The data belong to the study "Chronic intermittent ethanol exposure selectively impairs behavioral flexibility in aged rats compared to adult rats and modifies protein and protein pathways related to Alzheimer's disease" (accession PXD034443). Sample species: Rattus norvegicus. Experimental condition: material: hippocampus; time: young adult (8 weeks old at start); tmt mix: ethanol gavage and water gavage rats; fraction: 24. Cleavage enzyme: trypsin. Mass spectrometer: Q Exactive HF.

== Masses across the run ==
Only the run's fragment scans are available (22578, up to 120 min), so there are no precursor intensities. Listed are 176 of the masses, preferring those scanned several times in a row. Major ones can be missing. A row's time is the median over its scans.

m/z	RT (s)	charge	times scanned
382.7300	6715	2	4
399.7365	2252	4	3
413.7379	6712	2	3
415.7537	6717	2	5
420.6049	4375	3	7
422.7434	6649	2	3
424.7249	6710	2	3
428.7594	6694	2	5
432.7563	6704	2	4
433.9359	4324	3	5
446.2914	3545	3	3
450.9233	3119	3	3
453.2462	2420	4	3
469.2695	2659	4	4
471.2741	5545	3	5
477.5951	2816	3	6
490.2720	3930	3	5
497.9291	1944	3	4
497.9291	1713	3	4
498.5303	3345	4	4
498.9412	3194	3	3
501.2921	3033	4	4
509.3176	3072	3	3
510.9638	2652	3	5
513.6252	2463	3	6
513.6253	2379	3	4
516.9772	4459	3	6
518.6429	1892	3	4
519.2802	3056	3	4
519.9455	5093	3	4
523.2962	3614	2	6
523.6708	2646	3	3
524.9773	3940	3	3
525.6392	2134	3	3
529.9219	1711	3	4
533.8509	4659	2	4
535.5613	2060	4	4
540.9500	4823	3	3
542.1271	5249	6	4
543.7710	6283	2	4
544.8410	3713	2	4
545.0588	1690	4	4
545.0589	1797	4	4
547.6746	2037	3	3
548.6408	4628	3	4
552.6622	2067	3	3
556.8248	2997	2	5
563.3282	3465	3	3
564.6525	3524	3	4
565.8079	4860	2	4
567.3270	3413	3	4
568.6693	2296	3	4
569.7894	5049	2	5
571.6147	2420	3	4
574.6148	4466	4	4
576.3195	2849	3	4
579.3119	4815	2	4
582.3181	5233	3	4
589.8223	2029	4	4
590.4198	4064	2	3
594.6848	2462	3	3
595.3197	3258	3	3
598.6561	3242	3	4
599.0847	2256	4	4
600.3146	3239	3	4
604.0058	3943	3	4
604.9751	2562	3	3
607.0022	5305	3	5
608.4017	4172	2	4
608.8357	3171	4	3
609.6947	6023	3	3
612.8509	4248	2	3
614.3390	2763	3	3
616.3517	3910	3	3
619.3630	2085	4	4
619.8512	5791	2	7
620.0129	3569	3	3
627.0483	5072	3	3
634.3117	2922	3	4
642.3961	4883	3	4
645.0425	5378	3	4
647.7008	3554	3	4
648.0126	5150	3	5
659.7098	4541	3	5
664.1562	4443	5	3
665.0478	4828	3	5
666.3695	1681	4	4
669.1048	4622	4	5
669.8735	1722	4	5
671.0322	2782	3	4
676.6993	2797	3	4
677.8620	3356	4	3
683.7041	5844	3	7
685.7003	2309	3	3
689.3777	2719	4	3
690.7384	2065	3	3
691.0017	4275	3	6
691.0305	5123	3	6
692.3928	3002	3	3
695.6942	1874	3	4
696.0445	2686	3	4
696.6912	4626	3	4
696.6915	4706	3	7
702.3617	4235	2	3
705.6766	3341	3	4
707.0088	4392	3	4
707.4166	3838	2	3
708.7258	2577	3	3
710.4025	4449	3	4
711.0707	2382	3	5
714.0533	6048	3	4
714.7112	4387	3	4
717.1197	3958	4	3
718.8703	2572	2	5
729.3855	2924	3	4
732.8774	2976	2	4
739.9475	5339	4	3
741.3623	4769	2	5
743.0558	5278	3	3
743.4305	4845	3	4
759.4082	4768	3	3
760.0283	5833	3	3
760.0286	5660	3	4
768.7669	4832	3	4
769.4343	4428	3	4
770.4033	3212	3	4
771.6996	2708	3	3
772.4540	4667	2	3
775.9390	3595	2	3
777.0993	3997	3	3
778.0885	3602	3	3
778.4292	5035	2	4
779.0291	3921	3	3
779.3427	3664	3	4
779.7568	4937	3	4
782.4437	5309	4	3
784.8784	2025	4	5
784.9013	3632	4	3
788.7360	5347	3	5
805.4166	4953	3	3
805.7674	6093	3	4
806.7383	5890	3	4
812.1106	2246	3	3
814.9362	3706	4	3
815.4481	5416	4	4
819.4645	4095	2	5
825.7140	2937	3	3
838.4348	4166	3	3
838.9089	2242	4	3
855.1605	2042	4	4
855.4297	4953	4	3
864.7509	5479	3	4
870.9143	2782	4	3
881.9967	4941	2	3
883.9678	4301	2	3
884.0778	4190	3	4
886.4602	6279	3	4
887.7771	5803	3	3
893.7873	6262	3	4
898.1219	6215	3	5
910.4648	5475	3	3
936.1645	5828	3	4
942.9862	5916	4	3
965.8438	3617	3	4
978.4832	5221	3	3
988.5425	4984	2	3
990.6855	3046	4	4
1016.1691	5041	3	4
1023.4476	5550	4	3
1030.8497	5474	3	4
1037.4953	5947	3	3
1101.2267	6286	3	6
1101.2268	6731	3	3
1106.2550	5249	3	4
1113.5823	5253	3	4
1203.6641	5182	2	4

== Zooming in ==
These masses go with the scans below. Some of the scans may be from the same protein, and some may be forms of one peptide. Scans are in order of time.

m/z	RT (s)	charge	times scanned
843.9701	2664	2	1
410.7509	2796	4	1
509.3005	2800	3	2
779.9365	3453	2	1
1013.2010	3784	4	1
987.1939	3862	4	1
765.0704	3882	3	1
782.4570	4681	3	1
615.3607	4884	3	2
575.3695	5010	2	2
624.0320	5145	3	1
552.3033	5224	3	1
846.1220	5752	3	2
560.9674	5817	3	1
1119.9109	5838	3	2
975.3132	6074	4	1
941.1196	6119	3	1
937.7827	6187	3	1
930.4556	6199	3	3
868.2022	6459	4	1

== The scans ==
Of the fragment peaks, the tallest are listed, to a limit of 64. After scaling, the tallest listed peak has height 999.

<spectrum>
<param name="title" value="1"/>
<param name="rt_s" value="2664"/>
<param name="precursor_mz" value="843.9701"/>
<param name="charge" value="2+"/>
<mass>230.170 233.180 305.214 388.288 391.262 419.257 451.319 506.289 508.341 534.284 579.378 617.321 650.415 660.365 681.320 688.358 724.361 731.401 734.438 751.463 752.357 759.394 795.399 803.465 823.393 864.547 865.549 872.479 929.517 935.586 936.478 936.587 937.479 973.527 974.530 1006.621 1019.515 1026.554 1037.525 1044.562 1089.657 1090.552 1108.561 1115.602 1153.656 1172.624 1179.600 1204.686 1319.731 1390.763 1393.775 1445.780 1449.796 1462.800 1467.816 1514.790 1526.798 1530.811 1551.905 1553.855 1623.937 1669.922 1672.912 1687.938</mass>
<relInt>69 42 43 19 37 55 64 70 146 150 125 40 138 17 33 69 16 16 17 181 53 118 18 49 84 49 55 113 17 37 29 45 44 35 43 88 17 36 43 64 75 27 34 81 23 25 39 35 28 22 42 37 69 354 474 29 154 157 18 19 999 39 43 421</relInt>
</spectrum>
Top candidate: (+304.21)-NDM(+15.99)AALTAAGK(+304.21) (confidence 0.99)
From: ATP synthase F(1) complex subunit gamma, mitochondrial (Atp5f1c, P35435)
Fragment assignments:
| m/z | ion |
|---|---|
| 451.319 | y1 |
| 508.341 | y2 |
| 579.378 | y3 |
| 650.415 | y4 |
| 751.463 | y5 |
| 864.547 | y6 |
| 935.586 | y7 |
| 1006.621 | y8 |
| 1153.656 | y9 |
| 419.257 | b1 |
| 534.284 | b2 |
| 681.320 | b3 |
| 752.357 | b4 |
| 823.393 | b5 |
| 936.478 | b6 |
| 1037.525 | b7 |
| 1108.561 | b8 |
| 1179.600 | b9 |
| 734.438 | y5-NH3 |
| 1089.657 | y9-CH4SO |
| 1204.686 | y10-CH4SO |
| 617.321 | b3-CH4SO |
| 688.358 | b4-CH4SO |
| 759.394 | b5-CH4SO |
| 872.479 | b6-CH4SO |
| 973.527 | b7-CH4SO |
| 1019.515 | b7-H2O |
| 1044.562 | b8-CH4SO |
| 1090.552 | b8-H2O |
| 1115.602 | b9-CH4SO |
| 1172.624 | b10-CH4SO |
| 391.262 | a1 |
| 506.289 | a2 |
| 724.361 | a4 |
| 795.399 | a5 |
| 305.214 | tag ion |
| 974.530 | b7-CH4SO iso1 |

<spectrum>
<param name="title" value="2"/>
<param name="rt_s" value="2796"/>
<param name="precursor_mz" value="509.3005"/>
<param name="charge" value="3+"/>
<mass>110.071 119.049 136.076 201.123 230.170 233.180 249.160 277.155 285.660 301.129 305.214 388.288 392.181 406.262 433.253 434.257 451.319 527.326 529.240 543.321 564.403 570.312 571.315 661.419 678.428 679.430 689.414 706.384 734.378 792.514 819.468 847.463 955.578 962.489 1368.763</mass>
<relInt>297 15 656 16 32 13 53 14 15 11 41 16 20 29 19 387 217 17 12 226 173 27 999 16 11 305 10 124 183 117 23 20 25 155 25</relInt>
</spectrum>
Top candidate: (+304.21)-EHYIDLK(+304.21) (confidence 0.99)
From: Nucleoside diphosphate kinase A (Nme1, Q05982)
Fragment assignments:
| m/z | ion |
|---|---|
| 451.319 | y1 |
| 564.403 | y2 |
| 679.430 | y3 |
| 792.514 | y4 |
| 955.578 | y5 |
| 434.257 | b1 |
| 571.315 | b2 |
| 734.378 | b3 |
| 847.463 | b4 |
| 962.489 | b5 |
| 661.419 | y3-H2O |
| 277.155 | b2-H2O(2+) |
| 406.262 | a1 |
| 543.321 | a2 |
| 706.384 | a3 |
| 819.468 | a4 |
| 301.129 | int(HY) |
| 392.181 | int(YID) |
| 529.240 | int(HYID) |
| 110.071 | imm H |
| 136.076 | imm Y |
| 305.214 | tag ion |

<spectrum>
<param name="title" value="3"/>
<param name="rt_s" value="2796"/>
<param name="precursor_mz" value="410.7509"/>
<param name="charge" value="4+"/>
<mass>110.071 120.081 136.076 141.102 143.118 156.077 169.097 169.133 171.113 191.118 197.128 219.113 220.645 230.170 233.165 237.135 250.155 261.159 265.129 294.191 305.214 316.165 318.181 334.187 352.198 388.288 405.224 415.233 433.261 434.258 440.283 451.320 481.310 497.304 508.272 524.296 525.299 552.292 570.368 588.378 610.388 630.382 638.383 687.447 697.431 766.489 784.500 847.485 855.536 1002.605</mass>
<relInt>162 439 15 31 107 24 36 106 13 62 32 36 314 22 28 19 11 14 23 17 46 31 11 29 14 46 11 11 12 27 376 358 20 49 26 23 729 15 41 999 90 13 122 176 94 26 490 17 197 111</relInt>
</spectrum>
Top candidate: (+304.21)-YGLFAPVHK(+304.21) (confidence 0.99)
From: CAP-Gly domain-containing linker protein 1 (Clip1, Q9JK25)
Fragment assignments:
| m/z | ion |
|---|---|
| 451.320 | y1 |
| 588.378 | y2 |
| 687.447 | y3 |
| 784.500 | y4 |
| 855.536 | y5 |
| 1002.605 | y6 |
| 525.299 | b2 |
| 638.383 | b3 |
| 570.368 | y2-H2O |
| 766.489 | y4-H2O |
| 440.283 | a1 |
| 497.304 | a2 |
| 610.388 | a3 |
| 141.102 | int(AP-CO) |
| 143.118 | int(GL-CO) |
| 169.097 | int(AP) |
| 169.133 | int(PV-CO) |
| 171.113 | int(GL) |
| 191.118 | int(FA-CO) |
| 197.128 | int(PV) |
| 219.113 | int(FA) |
| 233.165 | int(LF-CO) |
| 237.135 | int(VH) |
| 261.159 | int(LF) |
| 316.165 | int(FAP) |
| 318.181 | int(GLF) |
| 334.187 | int(PVH) |
| 405.224 | int(APVH) |
| 415.233 | int(FAPV) |
| 110.071 | imm H |
| 120.081 | imm F |
| 136.076 | imm Y |
| 305.214 | tag ion |

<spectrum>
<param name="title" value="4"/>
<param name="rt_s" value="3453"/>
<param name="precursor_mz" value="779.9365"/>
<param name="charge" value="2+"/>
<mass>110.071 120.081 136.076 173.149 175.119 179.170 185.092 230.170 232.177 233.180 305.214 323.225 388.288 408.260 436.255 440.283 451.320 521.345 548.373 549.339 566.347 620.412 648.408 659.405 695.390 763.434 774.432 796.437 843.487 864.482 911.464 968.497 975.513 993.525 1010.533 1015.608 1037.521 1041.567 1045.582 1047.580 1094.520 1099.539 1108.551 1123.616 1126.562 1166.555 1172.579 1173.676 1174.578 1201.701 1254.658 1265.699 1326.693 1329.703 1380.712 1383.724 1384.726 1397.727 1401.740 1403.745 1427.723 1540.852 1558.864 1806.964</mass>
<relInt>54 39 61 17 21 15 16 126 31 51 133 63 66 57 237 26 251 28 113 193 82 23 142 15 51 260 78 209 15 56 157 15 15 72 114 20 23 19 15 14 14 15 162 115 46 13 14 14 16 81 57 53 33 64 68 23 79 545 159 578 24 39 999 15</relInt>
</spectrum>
Top candidate: (+304.21)-MLVDTEDK(+304.21) (confidence 0.99)
From: CAP-Gly domain-containing linker protein 1 (Clip1, Q9JK25)
Fragment assignments:
| m/z | ion |
|---|---|
| 451.320 | y1 |
| 566.347 | y2 |
| 695.390 | y3 |
| 796.437 | y4 |
| 911.464 | y5 |
| 1010.533 | y6 |
| 1123.616 | y7 |
| 436.255 | b1 |
| 549.339 | b2 |
| 648.408 | b3 |
| 763.434 | b4 |
| 864.482 | b5 |
| 993.525 | b6 |
| 1108.551 | b7 |
| 975.513 | b6-H2O |
| 408.260 | a1 |
| 521.345 | a2 |
| 620.412 | a3 |
| 1558.864 | prec |
| 305.214 | tag ion |

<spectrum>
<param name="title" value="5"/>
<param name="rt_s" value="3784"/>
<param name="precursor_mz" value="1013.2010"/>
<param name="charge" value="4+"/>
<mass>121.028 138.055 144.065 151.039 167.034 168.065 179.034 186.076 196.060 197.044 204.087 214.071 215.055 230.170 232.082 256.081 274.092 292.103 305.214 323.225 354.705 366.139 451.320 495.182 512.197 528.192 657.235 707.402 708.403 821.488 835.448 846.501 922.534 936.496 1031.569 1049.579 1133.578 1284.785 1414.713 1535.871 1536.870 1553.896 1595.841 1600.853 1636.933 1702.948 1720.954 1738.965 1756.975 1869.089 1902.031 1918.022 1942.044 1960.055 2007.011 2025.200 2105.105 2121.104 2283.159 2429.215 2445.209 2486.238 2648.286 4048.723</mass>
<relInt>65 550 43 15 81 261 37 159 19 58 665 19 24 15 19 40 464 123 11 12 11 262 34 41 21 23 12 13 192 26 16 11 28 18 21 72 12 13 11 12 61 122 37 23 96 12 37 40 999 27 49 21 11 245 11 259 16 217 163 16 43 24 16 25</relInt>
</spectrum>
Top candidate: (+304.21)-GGNVTLPC(+57.02)K(+304.21), glycosylated (about 2496 Da of glycan, composition uncertain) (confidence 0.90)
From: Hyaluronan and proteoglycan link protein 1 (Hapln1, P03994)
Fragment assignments:
| m/z | ion |
|---|---|
| 451.320 | y1 |
| 708.403 | y3 |
| 354.705 | y3(2+) |
| 821.488 | y4 |
| 922.534 | y5 |
| 846.501 | b6 |
| 138.055 | ox HexNAc fragment |
| 144.065 | ox HexNAc fragment |
| 168.065 | ox HexNAc-2H2O |
| 186.076 | ox HexNAc-H2O |
| 204.087 | ox HexNAc |
| 274.092 | ox NeuAc-H2O |
| 292.103 | ox NeuAc |
| 366.139 | ox HexHexNAc |
| 528.192 | ox Hex2HexNAc |
| 657.235 | ox HexHexNAcNeuAc |
| 1553.896 | Y0 |
| 1756.975 | Y1 |
| 1960.055 | Y2 |
| 305.214 | tag ion |

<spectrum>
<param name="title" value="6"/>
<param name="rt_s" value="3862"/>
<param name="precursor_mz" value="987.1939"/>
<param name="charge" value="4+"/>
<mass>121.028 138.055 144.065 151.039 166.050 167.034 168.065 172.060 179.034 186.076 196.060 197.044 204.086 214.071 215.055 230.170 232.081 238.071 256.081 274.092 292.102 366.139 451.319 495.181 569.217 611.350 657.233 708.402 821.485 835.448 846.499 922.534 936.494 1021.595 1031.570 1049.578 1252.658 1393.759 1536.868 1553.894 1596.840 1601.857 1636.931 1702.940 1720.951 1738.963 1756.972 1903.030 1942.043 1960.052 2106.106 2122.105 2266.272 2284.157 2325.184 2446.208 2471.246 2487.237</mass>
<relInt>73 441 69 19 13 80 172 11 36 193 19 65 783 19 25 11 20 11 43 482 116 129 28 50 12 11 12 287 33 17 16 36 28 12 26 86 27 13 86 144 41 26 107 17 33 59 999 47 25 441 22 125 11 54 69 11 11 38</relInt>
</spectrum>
Top candidate: (+304.21)-GGN(+2391.86)VTLPC(+57.02)K(+304.21) (confidence 0.90)
From: Hyaluronan and proteoglycan link protein 1 (Hapln1, P03994)
Fragment assignments:
| m/z | ion |
|---|---|
| 451.319 | y1 |
| 611.350 | y2 |
| 708.402 | y3 |
| 821.485 | y4 |
| 922.534 | y5 |
| 1021.595 | y6 |
| 846.499 | b6 |
| 138.055 | ox HexNAc fragment |
| 144.065 | ox HexNAc fragment |
| 168.065 | ox HexNAc-2H2O |
| 186.076 | ox HexNAc-H2O |
| 204.086 | ox HexNAc |
| 274.092 | ox NeuAc-H2O |
| 292.102 | ox NeuAc |
| 366.139 | ox HexHexNAc |
| 657.233 | ox HexHexNAcNeuAc |
| 1553.894 | Y0 |
| 1756.972 | Y1 |
| 1903.030 | Y1+Fuc |
| 1960.052 | Y2 |
| 2106.106 | Y2+Fuc |
| 2122.105 | Y3 |
| 2284.157 | Y4 |
| 2446.208 | Y5 |

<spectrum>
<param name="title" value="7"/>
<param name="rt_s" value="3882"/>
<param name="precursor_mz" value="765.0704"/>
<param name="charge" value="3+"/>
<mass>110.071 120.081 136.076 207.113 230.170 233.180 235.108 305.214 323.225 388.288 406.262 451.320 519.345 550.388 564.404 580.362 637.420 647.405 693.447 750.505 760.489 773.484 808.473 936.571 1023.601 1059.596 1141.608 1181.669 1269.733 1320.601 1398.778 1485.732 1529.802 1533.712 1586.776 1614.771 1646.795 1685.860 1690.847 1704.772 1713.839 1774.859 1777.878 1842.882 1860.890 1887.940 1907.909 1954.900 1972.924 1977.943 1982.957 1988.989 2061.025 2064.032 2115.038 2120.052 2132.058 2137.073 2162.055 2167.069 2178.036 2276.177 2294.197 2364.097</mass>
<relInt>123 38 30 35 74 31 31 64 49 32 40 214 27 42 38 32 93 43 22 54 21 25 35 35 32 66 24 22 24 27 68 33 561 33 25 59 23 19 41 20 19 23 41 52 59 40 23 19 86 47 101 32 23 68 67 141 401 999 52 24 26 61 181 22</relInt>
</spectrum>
Top candidate: (+304.21)-TIQLNVC(+57.02)NSEEVEK(+304.21), carrying a sodium ion in place of a proton (+21.982 Da) at an undetermined site (confidence 0.40)
From: D-beta-hydroxybutyrate dehydrogenase, mitochondrial (Bdh1, P29147), if the peptide is right
Fragment assignments:
| m/z | ion |
|---|---|
| 451.320 | y1 |
| 580.362 | y2 |
| 808.473 | y4 |
| 1320.601 | y8 |
| 1533.712 | y10 |
| 1646.795 | y11 |
| 1774.859 | y12 |
| 1887.940 | y13 |
| 406.262 | b1 |
| 519.345 | b2 |
| 647.405 | b3 |
| 760.489 | b4 |
| 1485.732 | b10 |
| 1614.771 | b11 |
| 1713.839 | b12 |
| 1842.882 | b13 |
| 1586.776 | a11 |
| 305.214 | tag ion |

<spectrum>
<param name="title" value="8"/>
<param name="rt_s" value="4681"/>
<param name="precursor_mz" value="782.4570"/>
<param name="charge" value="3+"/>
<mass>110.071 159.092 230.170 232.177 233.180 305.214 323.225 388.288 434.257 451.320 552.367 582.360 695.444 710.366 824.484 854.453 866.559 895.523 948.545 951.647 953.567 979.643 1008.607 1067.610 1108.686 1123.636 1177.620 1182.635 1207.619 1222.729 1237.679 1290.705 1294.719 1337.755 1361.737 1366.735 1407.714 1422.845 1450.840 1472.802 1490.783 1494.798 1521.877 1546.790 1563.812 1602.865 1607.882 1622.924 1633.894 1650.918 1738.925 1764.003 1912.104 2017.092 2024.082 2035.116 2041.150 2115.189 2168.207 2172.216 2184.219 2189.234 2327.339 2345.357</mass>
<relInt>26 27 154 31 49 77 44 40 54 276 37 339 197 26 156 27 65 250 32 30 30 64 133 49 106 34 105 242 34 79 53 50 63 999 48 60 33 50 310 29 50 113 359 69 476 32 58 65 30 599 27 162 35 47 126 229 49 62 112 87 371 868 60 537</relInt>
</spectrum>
Top candidate: (+304.21)-EK(+304.21)LENDIAEIMK(+304.21) (confidence 0.99)
From: CAP-Gly domain-containing linker protein 1 (Clip1, Q9JK25)
Fragment assignments:
| m/z | ion |
|---|---|
| 451.320 | y1 |
| 582.360 | y2 |
| 695.444 | y3 |
| 824.484 | y4 |
| 895.523 | y5 |
| 1008.607 | y6 |
| 1123.636 | y7 |
| 1237.679 | y8 |
| 1912.104 | y11 |
| 434.257 | b1 |
| 866.559 | b2 |
| 979.643 | b3 |
| 1108.686 | b4 |
| 1222.729 | b5 |
| 1337.755 | b6 |
| 1450.840 | b7 |
| 1521.877 | b8 |
| 1650.918 | b9 |
| 1764.003 | b10 |
| 1633.894 | b9-NH3 |
| 951.647 | a3 |
| 1422.845 | a7 |
| 1622.924 | a9 |
| 2345.357 | prec |
| 305.214 | tag ion |

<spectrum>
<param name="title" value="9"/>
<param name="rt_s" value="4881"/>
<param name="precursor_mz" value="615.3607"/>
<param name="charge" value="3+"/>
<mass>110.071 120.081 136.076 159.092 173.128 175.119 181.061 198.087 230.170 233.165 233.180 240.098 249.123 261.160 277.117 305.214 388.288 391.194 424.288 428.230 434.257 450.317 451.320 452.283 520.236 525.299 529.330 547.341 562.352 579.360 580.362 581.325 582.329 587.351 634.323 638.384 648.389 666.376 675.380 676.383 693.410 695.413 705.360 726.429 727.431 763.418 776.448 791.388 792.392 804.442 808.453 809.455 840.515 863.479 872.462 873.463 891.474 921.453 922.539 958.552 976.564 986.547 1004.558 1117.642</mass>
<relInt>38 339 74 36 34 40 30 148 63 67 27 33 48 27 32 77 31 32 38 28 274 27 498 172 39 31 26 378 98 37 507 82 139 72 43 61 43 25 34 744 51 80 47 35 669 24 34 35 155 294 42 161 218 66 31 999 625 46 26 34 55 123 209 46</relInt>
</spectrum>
Top candidate: (+304.21)-ELEQSLLFEK(+304.21) (confidence 0.99)
From: CAP-Gly domain-containing linker protein 1 (Clip1, Q9JK25)
Fragment assignments:
| m/z | ion |
|---|---|
| 451.320 | y1 |
| 580.362 | y2 |
| 727.431 | y3 |
| 840.515 | y4 |
| 434.257 | b1 |
| 547.341 | b2 |
| 676.383 | b3 |
| 804.442 | b4 |
| 891.474 | b5 |
| 1004.558 | b6 |
| 1117.642 | b7 |
| 562.352 | y2-H2O |
| 529.330 | b2-H2O |
| 873.463 | b5-H2O |
| 986.547 | b6-H2O |
| 648.389 | a3 |
| 776.448 | a4 |
| 863.479 | a5 |
| 976.564 | a6 |
| 922.539 | prec(2+) |
| 233.165 | int(LF-CO) |
| 249.123 | int(FE-CO) |
| 261.160 | int(LF) |
| 277.117 | int(FE) |
| 120.081 | imm F |
| 305.214 | tag ion |

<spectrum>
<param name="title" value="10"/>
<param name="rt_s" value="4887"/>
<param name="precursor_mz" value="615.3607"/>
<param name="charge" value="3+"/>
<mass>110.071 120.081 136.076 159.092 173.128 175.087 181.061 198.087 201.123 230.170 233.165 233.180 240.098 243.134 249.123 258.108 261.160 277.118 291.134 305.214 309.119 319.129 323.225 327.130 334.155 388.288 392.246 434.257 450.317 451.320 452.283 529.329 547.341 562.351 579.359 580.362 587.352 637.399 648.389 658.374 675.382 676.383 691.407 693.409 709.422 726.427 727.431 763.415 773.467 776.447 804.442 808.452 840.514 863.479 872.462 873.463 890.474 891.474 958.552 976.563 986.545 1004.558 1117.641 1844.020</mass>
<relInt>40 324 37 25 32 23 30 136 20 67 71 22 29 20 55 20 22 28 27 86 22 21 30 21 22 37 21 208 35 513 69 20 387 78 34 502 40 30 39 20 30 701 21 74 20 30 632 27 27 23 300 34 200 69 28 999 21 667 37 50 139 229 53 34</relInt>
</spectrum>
Same precursor as scan 9 and at about the same time. Recurring here: scan 9's b4, b5, b6, b7, y1, y2, y3 and y4.
Top candidate: (+304.21)-ELEQSLLFEK(+304.21) (confidence 0.99)
From: CAP-Gly domain-containing linker protein 1 (Clip1, Q9JK25)
Fragment assignments:
| m/z | ion |
|---|---|
| 451.320 | y1 |
| 580.362 | y2 |
| 727.431 | y3 |
| 840.514 | y4 |
| 434.257 | b1 |
| 547.341 | b2 |
| 676.383 | b3 |
| 804.442 | b4 |
| 891.474 | b5 |
| 1004.558 | b6 |
| 1117.641 | b7 |
| 562.351 | y2-H2O |
| 709.422 | y3-H2O |
| 529.329 | b2-H2O |
| 658.374 | b3-H2O |
| 873.463 | b5-H2O |
| 986.545 | b6-H2O |
| 648.389 | a3 |
| 776.447 | a4 |
| 863.479 | a5 |
| 976.563 | a6 |
| 173.128 | int(SL-CO) |
| 201.123 | int(SL) |
| 233.165 | int(LF-CO) |
| 240.098 | int(EQ-H2O) |
| 243.134 | int(LE) |
| 249.123 | int(FE-CO) |
| 258.108 | int(EQ) |
| 261.160 | int(LF) |
| 277.118 | int(FE) |
| 120.081 | imm F |
| 305.214 | tag ion |

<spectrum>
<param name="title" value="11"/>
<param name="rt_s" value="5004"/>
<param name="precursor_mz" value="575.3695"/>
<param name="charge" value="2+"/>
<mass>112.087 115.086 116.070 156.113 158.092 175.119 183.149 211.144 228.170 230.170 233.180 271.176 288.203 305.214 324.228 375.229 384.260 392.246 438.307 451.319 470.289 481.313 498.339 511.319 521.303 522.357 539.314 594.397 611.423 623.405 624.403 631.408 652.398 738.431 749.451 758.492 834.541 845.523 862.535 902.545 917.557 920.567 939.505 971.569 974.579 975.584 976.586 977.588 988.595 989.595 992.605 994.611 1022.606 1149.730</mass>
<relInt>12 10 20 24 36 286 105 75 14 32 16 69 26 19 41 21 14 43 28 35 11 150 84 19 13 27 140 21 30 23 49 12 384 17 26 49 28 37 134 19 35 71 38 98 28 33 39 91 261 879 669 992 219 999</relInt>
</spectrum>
Top candidate: (+304.21)-SFLPLLR (confidence 0.99)
From: D-beta-hydroxybutyrate dehydrogenase, mitochondrial (Bdh1, P29147)
Fragment assignments:
| m/z | ion |
|---|---|
| 175.119 | y1 |
| 288.203 | y2 |
| 498.339 | y4 |
| 611.423 | y5 |
| 758.492 | y6 |
| 392.246 | b1 |
| 539.314 | b2 |
| 652.398 | b3 |
| 749.451 | b4 |
| 862.535 | b5 |
| 158.092 | y1-NH3 |
| 271.176 | y2-NH3 |
| 384.260 | y3-NH3 |
| 481.313 | y4-NH3 |
| 594.397 | y5-NH3 |
| 521.303 | b2-H2O |
| 511.319 | a2 |
| 624.403 | a3 |
| 834.541 | a5 |
| 1149.730 | prec |
| 324.228 | int(LPL) |
| 112.087 | imm R-NH3 |
| 305.214 | tag ion |

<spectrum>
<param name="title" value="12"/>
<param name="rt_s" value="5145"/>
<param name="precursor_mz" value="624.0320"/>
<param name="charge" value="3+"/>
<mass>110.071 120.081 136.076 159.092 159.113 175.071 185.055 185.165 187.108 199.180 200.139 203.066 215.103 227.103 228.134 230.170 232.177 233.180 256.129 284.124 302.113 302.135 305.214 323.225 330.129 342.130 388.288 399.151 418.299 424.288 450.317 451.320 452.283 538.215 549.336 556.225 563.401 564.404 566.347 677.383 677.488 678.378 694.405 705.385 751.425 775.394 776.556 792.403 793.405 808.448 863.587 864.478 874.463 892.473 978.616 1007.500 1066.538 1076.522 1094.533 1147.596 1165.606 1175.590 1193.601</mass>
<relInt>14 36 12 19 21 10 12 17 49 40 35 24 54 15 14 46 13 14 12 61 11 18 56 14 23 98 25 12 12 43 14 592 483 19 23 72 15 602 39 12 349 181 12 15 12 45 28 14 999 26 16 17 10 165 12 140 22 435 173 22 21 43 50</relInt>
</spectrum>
Top candidate: (+304.21)-FPEDVDSVIIK(+304.21) (confidence 0.99)
From: SID1 transmembrane family member 1 (Sidt1, Q6Q3F5)
Fragment assignments:
| m/z | ion |
|---|---|
| 451.320 | y1 |
| 564.404 | y2 |
| 677.488 | y3 |
| 776.556 | y4 |
| 863.587 | y5 |
| 978.616 | y6 |
| 452.283 | b1 |
| 549.336 | b2 |
| 678.378 | b3 |
| 793.405 | b4 |
| 892.473 | b5 |
| 1007.500 | b6 |
| 1094.533 | b7 |
| 1193.601 | b8 |
| 775.394 | b4-H2O |
| 874.463 | b5-H2O |
| 1076.522 | b7-H2O |
| 1175.590 | b8-H2O |
| 424.288 | a1 |
| 864.478 | a5 |
| 1066.538 | a7 |
| 1165.606 | a8 |
| 159.113 | int(SV-CO) |
| 175.071 | int(DS-CO) |
| 185.055 | int(DS-H2O) |
| 187.108 | int(SV) |
| 203.066 | int(DS) |
| 215.103 | int(DV) |
| 227.103 | int(PE) |
| 284.124 | int(VDS-H2O) |
| 302.135 | int(VDS) |
| 330.129 | int(DVD) |
| 342.130 | int(PED) |
| 556.225 | int(PEDVD) |
| 120.081 | imm F |
| 305.214 | tag ion |

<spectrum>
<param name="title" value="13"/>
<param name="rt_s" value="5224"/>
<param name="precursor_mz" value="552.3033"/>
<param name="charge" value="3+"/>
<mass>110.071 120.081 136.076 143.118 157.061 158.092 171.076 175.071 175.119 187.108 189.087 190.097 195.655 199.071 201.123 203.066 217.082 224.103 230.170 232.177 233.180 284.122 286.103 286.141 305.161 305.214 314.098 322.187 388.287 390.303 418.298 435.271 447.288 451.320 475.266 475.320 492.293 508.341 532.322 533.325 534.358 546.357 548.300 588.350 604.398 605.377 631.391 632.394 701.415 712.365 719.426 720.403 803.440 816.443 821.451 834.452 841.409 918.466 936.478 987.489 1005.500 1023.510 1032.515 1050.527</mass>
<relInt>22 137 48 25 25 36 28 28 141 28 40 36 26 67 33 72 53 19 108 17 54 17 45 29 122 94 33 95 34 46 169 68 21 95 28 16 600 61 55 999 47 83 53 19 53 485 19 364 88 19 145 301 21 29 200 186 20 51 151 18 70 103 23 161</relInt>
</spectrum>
Top candidate: (+304.21)-IDVSDTDLGIFR (confidence 0.99)
From: SID1 transmembrane family member 1 (Sidt1, Q6Q3F5)
Fragment assignments:
| m/z | ion |
|---|---|
| 175.119 | y1 |
| 322.187 | y2 |
| 435.271 | y3 |
| 492.293 | y4 |
| 605.377 | y5 |
| 720.403 | y6 |
| 821.451 | y7 |
| 936.478 | y8 |
| 1023.510 | y9 |
| 418.298 | b1 |
| 533.325 | b2 |
| 632.394 | b3 |
| 719.426 | b4 |
| 834.452 | b5 |
| 1050.527 | b7 |
| 158.092 | y1-NH3 |
| 305.161 | y2-NH3 |
| 475.266 | y4-NH3 |
| 588.350 | y5-NH3 |
| 803.440 | y7-H2O |
| 918.466 | y8-H2O |
| 1005.500 | y9-H2O |
| 701.415 | b4-H2O |
| 816.443 | b5-H2O |
| 1032.515 | b7-H2O |
| 390.303 | a1 |
| 604.398 | a3 |
| 175.071 | int(SD-CO) |
| 187.108 | int(VS) |
| 189.087 | int(DT-CO) |
| 199.071 | int(DT-H2O) |
| 203.066 | int(SD) |
| 217.082 | int(DT) |
| 286.141 | int(DLG) |
| 120.081 | imm F |
| 305.214 | tag ion |

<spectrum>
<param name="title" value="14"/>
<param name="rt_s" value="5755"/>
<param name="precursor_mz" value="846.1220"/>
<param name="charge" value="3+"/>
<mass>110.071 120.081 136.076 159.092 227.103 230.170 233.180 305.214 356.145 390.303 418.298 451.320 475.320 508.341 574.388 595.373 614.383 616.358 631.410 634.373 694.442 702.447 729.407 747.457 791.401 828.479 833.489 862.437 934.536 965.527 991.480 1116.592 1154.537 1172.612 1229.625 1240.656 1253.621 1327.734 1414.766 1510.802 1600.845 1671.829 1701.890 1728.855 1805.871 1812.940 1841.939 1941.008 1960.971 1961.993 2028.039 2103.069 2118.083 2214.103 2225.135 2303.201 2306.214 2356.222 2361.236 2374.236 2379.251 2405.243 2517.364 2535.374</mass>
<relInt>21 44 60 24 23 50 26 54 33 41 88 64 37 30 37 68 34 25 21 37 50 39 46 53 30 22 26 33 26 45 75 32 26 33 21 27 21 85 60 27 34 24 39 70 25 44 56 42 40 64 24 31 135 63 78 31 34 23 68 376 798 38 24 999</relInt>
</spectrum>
Top candidate: (+304.21)-EISLW(+31.99)FQPEELVDYK(+304.21) (confidence 0.40)
From: Nucleoside diphosphate kinase A (Nme1, Q05982), if the peptide is right
Fragment assignments:
| m/z | ion |
|---|---|
| 451.320 | y1 |
| 614.383 | y2 |
| 729.407 | y3 |
| 828.479 | y4 |
| 634.373 | b3 |
| 747.457 | b4 |
| 965.527 | b5 |
| 1240.656 | b7 |
| 616.358 | b3-H2O |
| 120.081 | imm F |
| 136.076 | imm Y |
| 159.092 | imm W |
| 305.214 | tag ion |

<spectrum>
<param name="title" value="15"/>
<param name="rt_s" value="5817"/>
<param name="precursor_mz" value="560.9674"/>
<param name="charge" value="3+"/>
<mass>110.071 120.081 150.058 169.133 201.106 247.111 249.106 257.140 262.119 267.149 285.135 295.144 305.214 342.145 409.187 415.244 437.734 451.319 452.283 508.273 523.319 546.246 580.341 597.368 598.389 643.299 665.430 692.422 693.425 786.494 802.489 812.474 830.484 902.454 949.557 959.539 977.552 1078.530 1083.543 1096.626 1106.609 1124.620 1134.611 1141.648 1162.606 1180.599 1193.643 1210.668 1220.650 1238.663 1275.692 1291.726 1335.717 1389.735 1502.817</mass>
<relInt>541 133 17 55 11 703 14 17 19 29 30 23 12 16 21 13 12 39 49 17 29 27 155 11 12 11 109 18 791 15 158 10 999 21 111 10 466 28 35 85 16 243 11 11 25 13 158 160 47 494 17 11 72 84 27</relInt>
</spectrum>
Top candidate: (+304.21)-FAGLHFFNPVPM (confidence 0.99)
From: Hydroxyacyl-coenzyme A dehydrogenase, mitochondrial (Hadh, Q9WVK7)
Fragment assignments:
| m/z | ion |
|---|---|
| 150.058 | y1 |
| 247.111 | y2 |
| 452.283 | b1 |
| 523.319 | b2 |
| 580.341 | b3 |
| 693.425 | b4 |
| 830.484 | b5 |
| 977.552 | b6 |
| 1124.620 | b7 |
| 1238.663 | b8 |
| 1335.717 | b9 |
| 812.474 | b5-H2O |
| 959.539 | b6-H2O |
| 1106.609 | b7-H2O |
| 1220.650 | b8-H2O |
| 665.430 | a4 |
| 802.489 | a5 |
| 949.557 | a6 |
| 1096.626 | a7 |
| 1210.668 | a8 |
| 257.140 | int(HF-CO) |
| 262.119 | int(FN) |
| 267.149 | int(FF-CO) |
| 285.135 | int(HF) |
| 295.144 | int(FF) |
| 409.187 | int(FFN) |
| 546.246 | int(HFFN) |
| 110.071 | imm H |
| 120.081 | imm F |
| 305.214 | tag ion |

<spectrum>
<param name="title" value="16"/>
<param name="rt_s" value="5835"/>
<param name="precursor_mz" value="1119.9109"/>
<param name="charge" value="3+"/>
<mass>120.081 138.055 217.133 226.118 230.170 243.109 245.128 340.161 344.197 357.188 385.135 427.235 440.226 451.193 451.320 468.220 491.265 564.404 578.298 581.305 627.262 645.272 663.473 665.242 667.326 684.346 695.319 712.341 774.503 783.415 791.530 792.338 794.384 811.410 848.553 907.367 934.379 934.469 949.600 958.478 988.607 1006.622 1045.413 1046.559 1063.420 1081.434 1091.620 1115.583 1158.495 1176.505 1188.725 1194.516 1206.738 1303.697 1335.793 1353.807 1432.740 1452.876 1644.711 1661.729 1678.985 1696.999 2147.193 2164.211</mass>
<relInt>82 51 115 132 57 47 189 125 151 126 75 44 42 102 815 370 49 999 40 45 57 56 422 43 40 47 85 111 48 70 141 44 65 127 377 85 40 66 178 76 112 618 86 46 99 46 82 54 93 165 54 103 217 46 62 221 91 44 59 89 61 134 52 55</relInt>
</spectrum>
Top candidate: LEDGTEFDSSLPQNQPFVFSLGTGQVIK(+304.21) (confidence 0.99)
From: peptidylprolyl isomerase (Fkbp2, D3ZZR9)
Fragment assignments:
| m/z | ion |
|---|---|
| 451.320 | y1 |
| 564.404 | y2 |
| 663.473 | y3 |
| 791.530 | y4 |
| 848.553 | y5 |
| 949.600 | y6 |
| 1006.622 | y7 |
| 1206.738 | y9 |
| 1353.807 | y10 |
| 1452.876 | y11 |
| 1696.999 | y13 |
| 2164.211 | y17 |
| 645.272 | b6 |
| 792.338 | b7 |
| 907.367 | b8 |
| 1081.434 | b10 |
| 1194.516 | b11 |
| 1661.729 | b15 |
| 774.503 | y4-NH3 |
| 988.607 | y7-H2O |
| 1188.725 | y9-H2O |
| 1335.793 | y10-H2O |
| 1678.985 | y13-H2O |
| 2147.193 | y17-NH3 |
| 627.262 | b6-H2O |
| 1063.420 | b10-H2O |
| 1176.505 | b11-H2O |
| 1644.711 | b15-NH3 |
| 217.133 | int(PF-CO) |
| 226.118 | int(PQ) |
| 243.109 | int(QN) |
| 245.128 | int(PF) |
| 340.161 | int(PQN) |
| 344.197 | int(PFV) |
| 468.220 | int(PQNQ) |
| 491.265 | int(PFVF) |
| 578.298 | int(PFVFS) |
| 712.341 | int(PQNQPF) |
| 120.081 | imm F |

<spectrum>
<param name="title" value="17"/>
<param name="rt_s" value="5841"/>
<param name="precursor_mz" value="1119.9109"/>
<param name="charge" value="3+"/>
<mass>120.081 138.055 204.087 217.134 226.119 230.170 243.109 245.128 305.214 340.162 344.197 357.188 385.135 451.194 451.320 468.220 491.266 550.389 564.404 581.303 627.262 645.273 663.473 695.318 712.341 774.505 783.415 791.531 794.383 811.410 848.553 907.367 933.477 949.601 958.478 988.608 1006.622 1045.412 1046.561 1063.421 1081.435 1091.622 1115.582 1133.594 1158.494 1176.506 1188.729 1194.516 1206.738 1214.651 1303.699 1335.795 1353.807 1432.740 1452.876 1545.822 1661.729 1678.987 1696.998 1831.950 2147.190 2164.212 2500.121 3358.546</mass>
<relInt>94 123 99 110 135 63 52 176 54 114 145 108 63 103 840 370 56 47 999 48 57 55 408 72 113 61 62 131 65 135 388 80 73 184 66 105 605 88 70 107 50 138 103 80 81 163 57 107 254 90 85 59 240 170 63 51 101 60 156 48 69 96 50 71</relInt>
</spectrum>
The same precursor as scan 16 and at about the same time. Shared peaks include scan 16's y5, y6, y7, y9, y10, y11, y13 and y17.
Top candidate: LEDGTEFDSSLPQNQPFVFSLGTGQVIK(+304.21) (confidence 0.99)
From: peptidylprolyl isomerase (Fkbp2, D3ZZR9)
Fragment assignments:
| m/z | ion |
|---|---|
| 451.320 | y1 |
| 564.404 | y2 |
| 663.473 | y3 |
| 791.531 | y4 |
| 848.553 | y5 |
| 949.601 | y6 |
| 1006.622 | y7 |
| 1206.738 | y9 |
| 1353.807 | y10 |
| 1452.876 | y11 |
| 1696.998 | y13 |
| 2164.212 | y17 |
| 645.273 | b6 |
| 907.367 | b8 |
| 1081.435 | b10 |
| 1194.516 | b11 |
| 1661.729 | b15 |
| 774.505 | y4-NH3 |
| 988.608 | y7-H2O |
| 1188.729 | y9-H2O |
| 1335.795 | y10-H2O |
| 1678.987 | y13-H2O |
| 2147.190 | y17-NH3 |
| 627.262 | b6-H2O |
| 1063.421 | b10-H2O |
| 1176.506 | b11-H2O |
| 217.134 | int(PF-CO) |
| 226.119 | int(PQ) |
| 243.109 | int(QN) |
| 245.128 | int(PF) |
| 340.162 | int(PQN) |
| 344.197 | int(PFV) |
| 468.220 | int(PQNQ) |
| 491.266 | int(PFVF) |
| 712.341 | int(PQNQPF) |
| 120.081 | imm F |
| 305.214 | tag ion |

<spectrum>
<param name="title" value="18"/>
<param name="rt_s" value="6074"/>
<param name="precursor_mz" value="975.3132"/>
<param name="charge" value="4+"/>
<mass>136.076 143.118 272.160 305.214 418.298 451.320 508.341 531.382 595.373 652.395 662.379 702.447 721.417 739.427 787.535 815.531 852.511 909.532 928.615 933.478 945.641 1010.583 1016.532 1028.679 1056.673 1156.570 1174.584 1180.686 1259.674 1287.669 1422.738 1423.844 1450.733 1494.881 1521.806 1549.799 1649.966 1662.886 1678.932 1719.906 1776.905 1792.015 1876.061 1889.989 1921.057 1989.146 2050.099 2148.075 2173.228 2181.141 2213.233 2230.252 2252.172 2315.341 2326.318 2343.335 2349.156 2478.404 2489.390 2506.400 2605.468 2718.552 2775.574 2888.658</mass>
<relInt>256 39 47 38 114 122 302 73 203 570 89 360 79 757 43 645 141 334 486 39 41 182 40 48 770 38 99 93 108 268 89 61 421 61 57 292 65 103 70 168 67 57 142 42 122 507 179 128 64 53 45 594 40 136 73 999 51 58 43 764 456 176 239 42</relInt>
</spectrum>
Top candidate: (+304.21)-ILGNLLQPPNERPELPSGIYVLGLTGISGSGK(+304.21) (confidence 0.99)
From: Bifunctional coenzyme A synthase (Coasy, Q5XIA5)
Fragment assignments:
| m/z | ion |
|---|---|
| 451.320 | y1 |
| 508.341 | y2 |
| 595.373 | y3 |
| 652.395 | y4 |
| 739.427 | y5 |
| 852.511 | y6 |
| 909.532 | y7 |
| 1010.583 | y8 |
| 1180.686 | y10 |
| 418.298 | b1 |
| 531.382 | b2 |
| 702.447 | b4 |
| 815.531 | b5 |
| 928.615 | b6 |
| 1056.673 | b7 |
| 1649.966 | b12 |
| 1876.061 | b14 |
| 1989.146 | b15 |
| 2173.228 | b17 |
| 2230.252 | b18 |
| 2343.335 | b19 |
| 2506.400 | b20 |
| 2605.468 | b21 |
| 2718.552 | b22 |
| 2775.574 | b23 |
| 2888.658 | b24 |
| 721.417 | y5-H2O |
| 2213.233 | b18-NH3 |
| 2326.318 | b19-NH3 |
| 2489.390 | b20-NH3 |
| 787.535 | a5 |
| 1028.679 | a7 |
| 2315.341 | a19 |
| 2478.404 | a20 |
| 272.160 | int(GLT) |
| 136.076 | imm Y |
| 305.214 | tag ion |

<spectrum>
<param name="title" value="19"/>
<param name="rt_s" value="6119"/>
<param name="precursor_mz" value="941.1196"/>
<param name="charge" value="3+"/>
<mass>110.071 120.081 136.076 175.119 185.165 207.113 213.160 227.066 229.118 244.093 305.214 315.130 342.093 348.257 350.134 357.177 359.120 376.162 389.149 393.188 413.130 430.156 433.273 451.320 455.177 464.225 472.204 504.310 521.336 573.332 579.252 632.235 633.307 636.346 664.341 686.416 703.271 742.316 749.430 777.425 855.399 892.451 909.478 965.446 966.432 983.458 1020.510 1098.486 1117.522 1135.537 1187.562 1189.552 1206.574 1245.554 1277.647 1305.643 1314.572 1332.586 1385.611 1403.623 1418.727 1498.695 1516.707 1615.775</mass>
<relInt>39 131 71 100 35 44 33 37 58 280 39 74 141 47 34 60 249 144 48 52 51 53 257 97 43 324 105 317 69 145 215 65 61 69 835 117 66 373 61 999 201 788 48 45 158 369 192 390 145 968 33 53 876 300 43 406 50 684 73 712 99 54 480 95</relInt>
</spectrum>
Top candidate: (+304.21)-QAC(+57.02)LDQDAVIASFDQLYDAW(+31.99)R (confidence 0.90)
From: Hyaluronan and proteoglycan link protein 1 (Hapln1, P03994)
Fragment assignments:
| m/z | ion |
|---|---|
| 175.119 | y1 |
| 393.188 | y2 |
| 464.225 | y3 |
| 579.252 | y4 |
| 742.316 | y5 |
| 855.399 | y6 |
| 983.458 | y7 |
| 1098.486 | y8 |
| 1245.554 | y9 |
| 1332.586 | y10 |
| 1403.623 | y11 |
| 1516.707 | y12 |
| 1615.775 | y13 |
| 965.446 | y16(2+) |
| 433.273 | b1 |
| 504.310 | b2 |
| 664.341 | b3 |
| 777.425 | b4 |
| 892.451 | b5 |
| 1020.510 | b6 |
| 1135.537 | b7 |
| 1206.574 | b8 |
| 1305.643 | b9 |
| 1418.727 | b10 |
| 376.162 | y2-NH3 |
| 966.432 | y7-NH3 |
| 1314.572 | y10-H2O |
| 1385.611 | y11-H2O |
| 1498.695 | y12-H2O |
| 1117.522 | b7-H2O |
| 1189.552 | b8-NH3 |
| 636.346 | a3 |
| 749.430 | a4 |
| 1277.647 | a9 |
| 185.165 | int(VI-CO) |
| 213.160 | int(VI) |
| 229.118 | int(LD) |
| 244.093 | int(DQ) |
| 315.130 | int(QDA) |
| 350.134 | int(SFD) |
| 357.177 | int(LDQ) |
| 359.120 | int(DQD) |
| 389.149 | int(C(+57.02)LD) |
| 430.156 | int(DQDA) |
| 472.204 | int(LDQD) |
| 120.081 | imm F |
| 136.076 | imm Y |
| 305.214 | tag ion |

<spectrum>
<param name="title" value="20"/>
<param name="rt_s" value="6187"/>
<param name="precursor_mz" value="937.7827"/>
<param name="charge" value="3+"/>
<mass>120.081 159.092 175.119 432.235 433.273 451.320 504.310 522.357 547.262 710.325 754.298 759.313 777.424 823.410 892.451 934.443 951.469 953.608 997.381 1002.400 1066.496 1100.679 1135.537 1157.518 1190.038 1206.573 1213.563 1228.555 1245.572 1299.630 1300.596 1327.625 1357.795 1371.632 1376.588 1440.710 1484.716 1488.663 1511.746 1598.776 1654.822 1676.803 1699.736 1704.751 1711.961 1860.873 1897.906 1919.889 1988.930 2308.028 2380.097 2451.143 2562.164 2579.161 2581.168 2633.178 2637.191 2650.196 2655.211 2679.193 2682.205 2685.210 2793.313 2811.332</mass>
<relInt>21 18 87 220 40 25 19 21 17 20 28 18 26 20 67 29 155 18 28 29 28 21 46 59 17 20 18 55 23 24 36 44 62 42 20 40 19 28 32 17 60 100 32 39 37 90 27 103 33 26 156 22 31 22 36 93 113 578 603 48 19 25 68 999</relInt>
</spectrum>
Relative to scan 19, this peptide measures about 10.01 Da lighter. Shared peaks include that scan's b1, b2, b4, b5 and y1.
Top candidate: (+304.21)-QAC(+57.02)LDQDAVIASFDQLYDAWR with a sodium ion in place of a proton (+21.982 Da) (unlocalised) (confidence 0.90)
From: Hyaluronan and proteoglycan link protein 1 (Hapln1, P03994)
Fragment assignments:
| m/z | ion |
|---|---|
| 175.119 | y1 |
| 432.235 | y3 |
| 547.262 | y4 |
| 710.325 | y5 |
| 823.410 | y6 |
| 951.469 | y7 |
| 1066.496 | y8 |
| 1213.563 | y9 |
| 1300.596 | y10 |
| 1371.632 | y11 |
| 1484.716 | y12 |
| 1654.822 | y14 |
| 1919.889 | y16 |
| 2308.028 | y19 |
| 1190.038 | y20(2+) |
| 433.273 | b1 |
| 504.310 | b2 |
| 777.424 | b4 |
| 892.451 | b5 |
| 1157.518 | b7 |
| 1228.555 | b8 |
| 1327.625 | b9 |
| 1440.710 | b10 |
| 1511.746 | b11 |
| 1598.776 | b12 |
| 1860.873 | b14 |
| 1988.930 | b15 |
| 2380.097 | b18 |
| 2451.143 | b19 |
| 934.443 | y7-NH3 |
| 1299.630 | a9 |
| 2811.332 | prec |
| 120.081 | imm F |
| 159.092 | imm W |

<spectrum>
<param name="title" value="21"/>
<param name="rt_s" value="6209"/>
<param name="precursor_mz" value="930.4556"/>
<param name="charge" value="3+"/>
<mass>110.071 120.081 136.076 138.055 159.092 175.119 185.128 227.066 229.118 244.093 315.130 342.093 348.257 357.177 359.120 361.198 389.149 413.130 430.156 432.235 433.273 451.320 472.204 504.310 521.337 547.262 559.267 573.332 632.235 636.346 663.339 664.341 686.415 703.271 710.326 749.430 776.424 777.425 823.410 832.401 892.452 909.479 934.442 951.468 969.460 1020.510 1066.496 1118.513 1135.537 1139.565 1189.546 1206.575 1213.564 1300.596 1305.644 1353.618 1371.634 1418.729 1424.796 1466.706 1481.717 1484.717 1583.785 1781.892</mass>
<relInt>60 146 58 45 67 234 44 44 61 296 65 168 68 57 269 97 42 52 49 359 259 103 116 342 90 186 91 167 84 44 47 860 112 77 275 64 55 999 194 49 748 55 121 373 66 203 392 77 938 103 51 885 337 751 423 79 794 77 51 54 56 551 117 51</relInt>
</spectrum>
Compared with scan 20, this peptide measures about 21.98 Da lighter. The peaks in common include that scan's y5, y6, y7, y8, y9, y10, y11 and y12. Moved by the same mass: scan 20's b7 to 1135.537, b8 to 1206.575, b9 to 1305.644, b10 to 1418.729.
Top candidate: (+304.21)-QAC(+57.02)LDQDAVIASFDQLYDAWR (confidence 0.99)
From: Hyaluronan and proteoglycan link protein 1 (Hapln1, P03994)
Fragment assignments:
| m/z | ion |
|---|---|
| 175.119 | y1 |
| 361.198 | y2 |
| 432.235 | y3 |
| 547.262 | y4 |
| 710.326 | y5 |
| 823.410 | y6 |
| 951.468 | y7 |
| 1066.496 | y8 |
| 1213.564 | y9 |
| 1300.596 | y10 |
| 1371.634 | y11 |
| 1484.717 | y12 |
| 1583.785 | y13 |
| 433.273 | b1 |
| 504.310 | b2 |
| 664.341 | b3 |
| 777.425 | b4 |
| 892.452 | b5 |
| 1020.510 | b6 |
| 1135.537 | b7 |
| 1206.575 | b8 |
| 1305.644 | b9 |
| 1418.729 | b10 |
| 934.442 | y7-NH3 |
| 1353.618 | y11-H2O |
| 1466.706 | y12-H2O |
| 1118.513 | b7-NH3 |
| 1189.546 | b8-NH3 |
| 636.346 | a3 |
| 749.430 | a4 |
| 185.128 | int(IA) |
| 229.118 | int(LD) |
| 244.093 | int(DQ) |
| 315.130 | int(QDA) |
| 357.177 | int(LDQ) |
| 359.120 | int(DQD) |
| 389.149 | int(C(+57.02)LD) |
| 430.156 | int(DQDA) |
| 472.204 | int(LDQD) |
| 120.081 | imm F |
| 136.076 | imm Y |
| 159.092 | imm W |

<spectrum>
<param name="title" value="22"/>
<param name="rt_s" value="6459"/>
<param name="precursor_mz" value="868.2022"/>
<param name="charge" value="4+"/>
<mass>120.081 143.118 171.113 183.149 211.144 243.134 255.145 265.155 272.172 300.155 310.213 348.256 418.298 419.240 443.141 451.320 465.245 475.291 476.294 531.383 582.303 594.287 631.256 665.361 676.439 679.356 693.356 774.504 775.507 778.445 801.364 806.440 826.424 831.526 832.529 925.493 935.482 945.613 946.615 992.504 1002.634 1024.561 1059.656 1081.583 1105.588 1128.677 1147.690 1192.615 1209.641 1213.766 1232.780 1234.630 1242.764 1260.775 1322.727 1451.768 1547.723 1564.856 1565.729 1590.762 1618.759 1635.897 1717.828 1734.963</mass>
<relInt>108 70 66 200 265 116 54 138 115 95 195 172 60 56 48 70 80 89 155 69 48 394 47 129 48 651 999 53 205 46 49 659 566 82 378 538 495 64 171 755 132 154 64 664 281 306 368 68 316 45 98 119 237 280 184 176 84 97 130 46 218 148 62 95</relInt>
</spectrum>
Top candidate: (+304.21)-C(+57.02)EVIEGLEDDTAVVALELQGVVFPYFPR (confidence 0.99)
From: Hyaluronan and proteoglycan link protein 1 (Hapln1, P03994)
Fragment assignments:
| m/z | ion |
|---|---|
| 272.172 | y2 |
| 419.240 | y3 |
| 582.303 | y4 |
| 679.356 | y5 |
| 826.424 | y6 |
| 925.493 | y7 |
| 1024.561 | y8 |
| 1081.583 | y9 |
| 1209.641 | y10 |
| 1322.727 | y11 |
| 1451.768 | y12 |
| 1564.856 | y13 |
| 1635.897 | y14 |
| 1734.963 | y15 |
| 465.245 | b1 |
| 594.287 | b2 |
| 693.356 | b3 |
| 806.440 | b4 |
| 935.482 | b5 |
| 992.504 | b6 |
| 1105.588 | b7 |
| 1234.630 | b8 |
| 1565.729 | b11 |
| 255.145 | y2-NH3 |
| 1192.615 | y10-NH3 |
| 1547.723 | b11-H2O |
| 1618.759 | b12-H2O |
| 1717.828 | b13-H2O |
| 665.361 | a3 |
| 778.445 | a4 |
| 143.118 | int(GL-CO) |
| 171.113 | int(GL) |
| 243.134 | int(IE) |
| 300.155 | int(IEG) |
| 120.081 | imm F |

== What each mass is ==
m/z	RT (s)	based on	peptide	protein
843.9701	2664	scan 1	(+304.21)-NDM(+15.99)AALTAAGK(+304.21)	Atp5f1c
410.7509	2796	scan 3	(+304.21)-YGLFAPVHK(+304.21)	Clip1
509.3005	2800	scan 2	(+304.21)-EHYIDLK(+304.21)	Nme1
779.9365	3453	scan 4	(+304.21)-MLVDTEDK(+304.21)	Clip1
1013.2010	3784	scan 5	(+304.21)-GGNVTLPC(+57.02)K(+304.21), glycosylated (about 2496 Da of glycan, composition uncertain)	Hapln1
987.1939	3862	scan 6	(+304.21)-GGN(+2391.86)VTLPC(+57.02)K(+304.21)	Hapln1
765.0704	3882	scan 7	(+304.21)-TIQLNVC(+57.02)NSEEVEK(+304.21) + a sodium ion in place of a proton (+21.982 Da) (site open) (only a guess)	Bdh1, if the peptide is right
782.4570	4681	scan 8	(+304.21)-EK(+304.21)LENDIAEIMK(+304.21)	Clip1
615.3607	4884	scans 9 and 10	(+304.21)-ELEQSLLFEK(+304.21)	Clip1
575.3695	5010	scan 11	(+304.21)-SFLPLLR	Bdh1
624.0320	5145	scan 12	(+304.21)-FPEDVDSVIIK(+304.21)	Sidt1
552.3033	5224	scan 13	(+304.21)-IDVSDTDLGIFR	Sidt1
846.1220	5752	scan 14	(+304.21)-EISLW(+31.99)FQPEELVDYK(+304.21) (only a guess)	Nme1, if the peptide is right
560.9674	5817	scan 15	(+304.21)-FAGLHFFNPVPM	Hadh
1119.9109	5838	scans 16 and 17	LEDGTEFDSSLPQNQPFVFSLGTGQVIK(+304.21)	Fkbp2
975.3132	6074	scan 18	(+304.21)-ILGNLLQPPNERPELPSGIYVLGLTGISGSGK(+304.21)	Coasy
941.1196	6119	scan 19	(+304.21)-QAC(+57.02)LDQDAVIASFDQLYDAW(+31.99)R	Hapln1
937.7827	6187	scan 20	(+304.21)-QAC(+57.02)LDQDAVIASFDQLYDAWR plus a sodium ion in place of a proton (+21.982 Da), site not determined	Hapln1
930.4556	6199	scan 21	(+304.21)-QAC(+57.02)LDQDAVIASFDQLYDAWR	Hapln1
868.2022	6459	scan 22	(+304.21)-C(+57.02)EVIEGLEDDTAVVALELQGVVFPYFPR	Hapln1

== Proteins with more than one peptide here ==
- Scans 3, 4, 8, 9 and 10: 4 peptides of CAP-Gly domain-containing linker protein 1 (Clip1, Q9JK25). These scans cover residues 268-276, 467-476, 797-808 and 923-930 of its 1320 residues.
- Scans 5, 6, 19, 20, 21 and 22: 3 peptides of Hyaluronan and proteoglycan link protein 1 (Hapln1, P03994). These scans cover residues 54-62, 139-166 and 179-199 of its 354 residues.
- Scans 12 and 13: 2 peptides of SID1 transmembrane family member 1 (Sidt1, Q6Q3F5). These scans cover residues 193-203 and 654-665 of its 831 residues.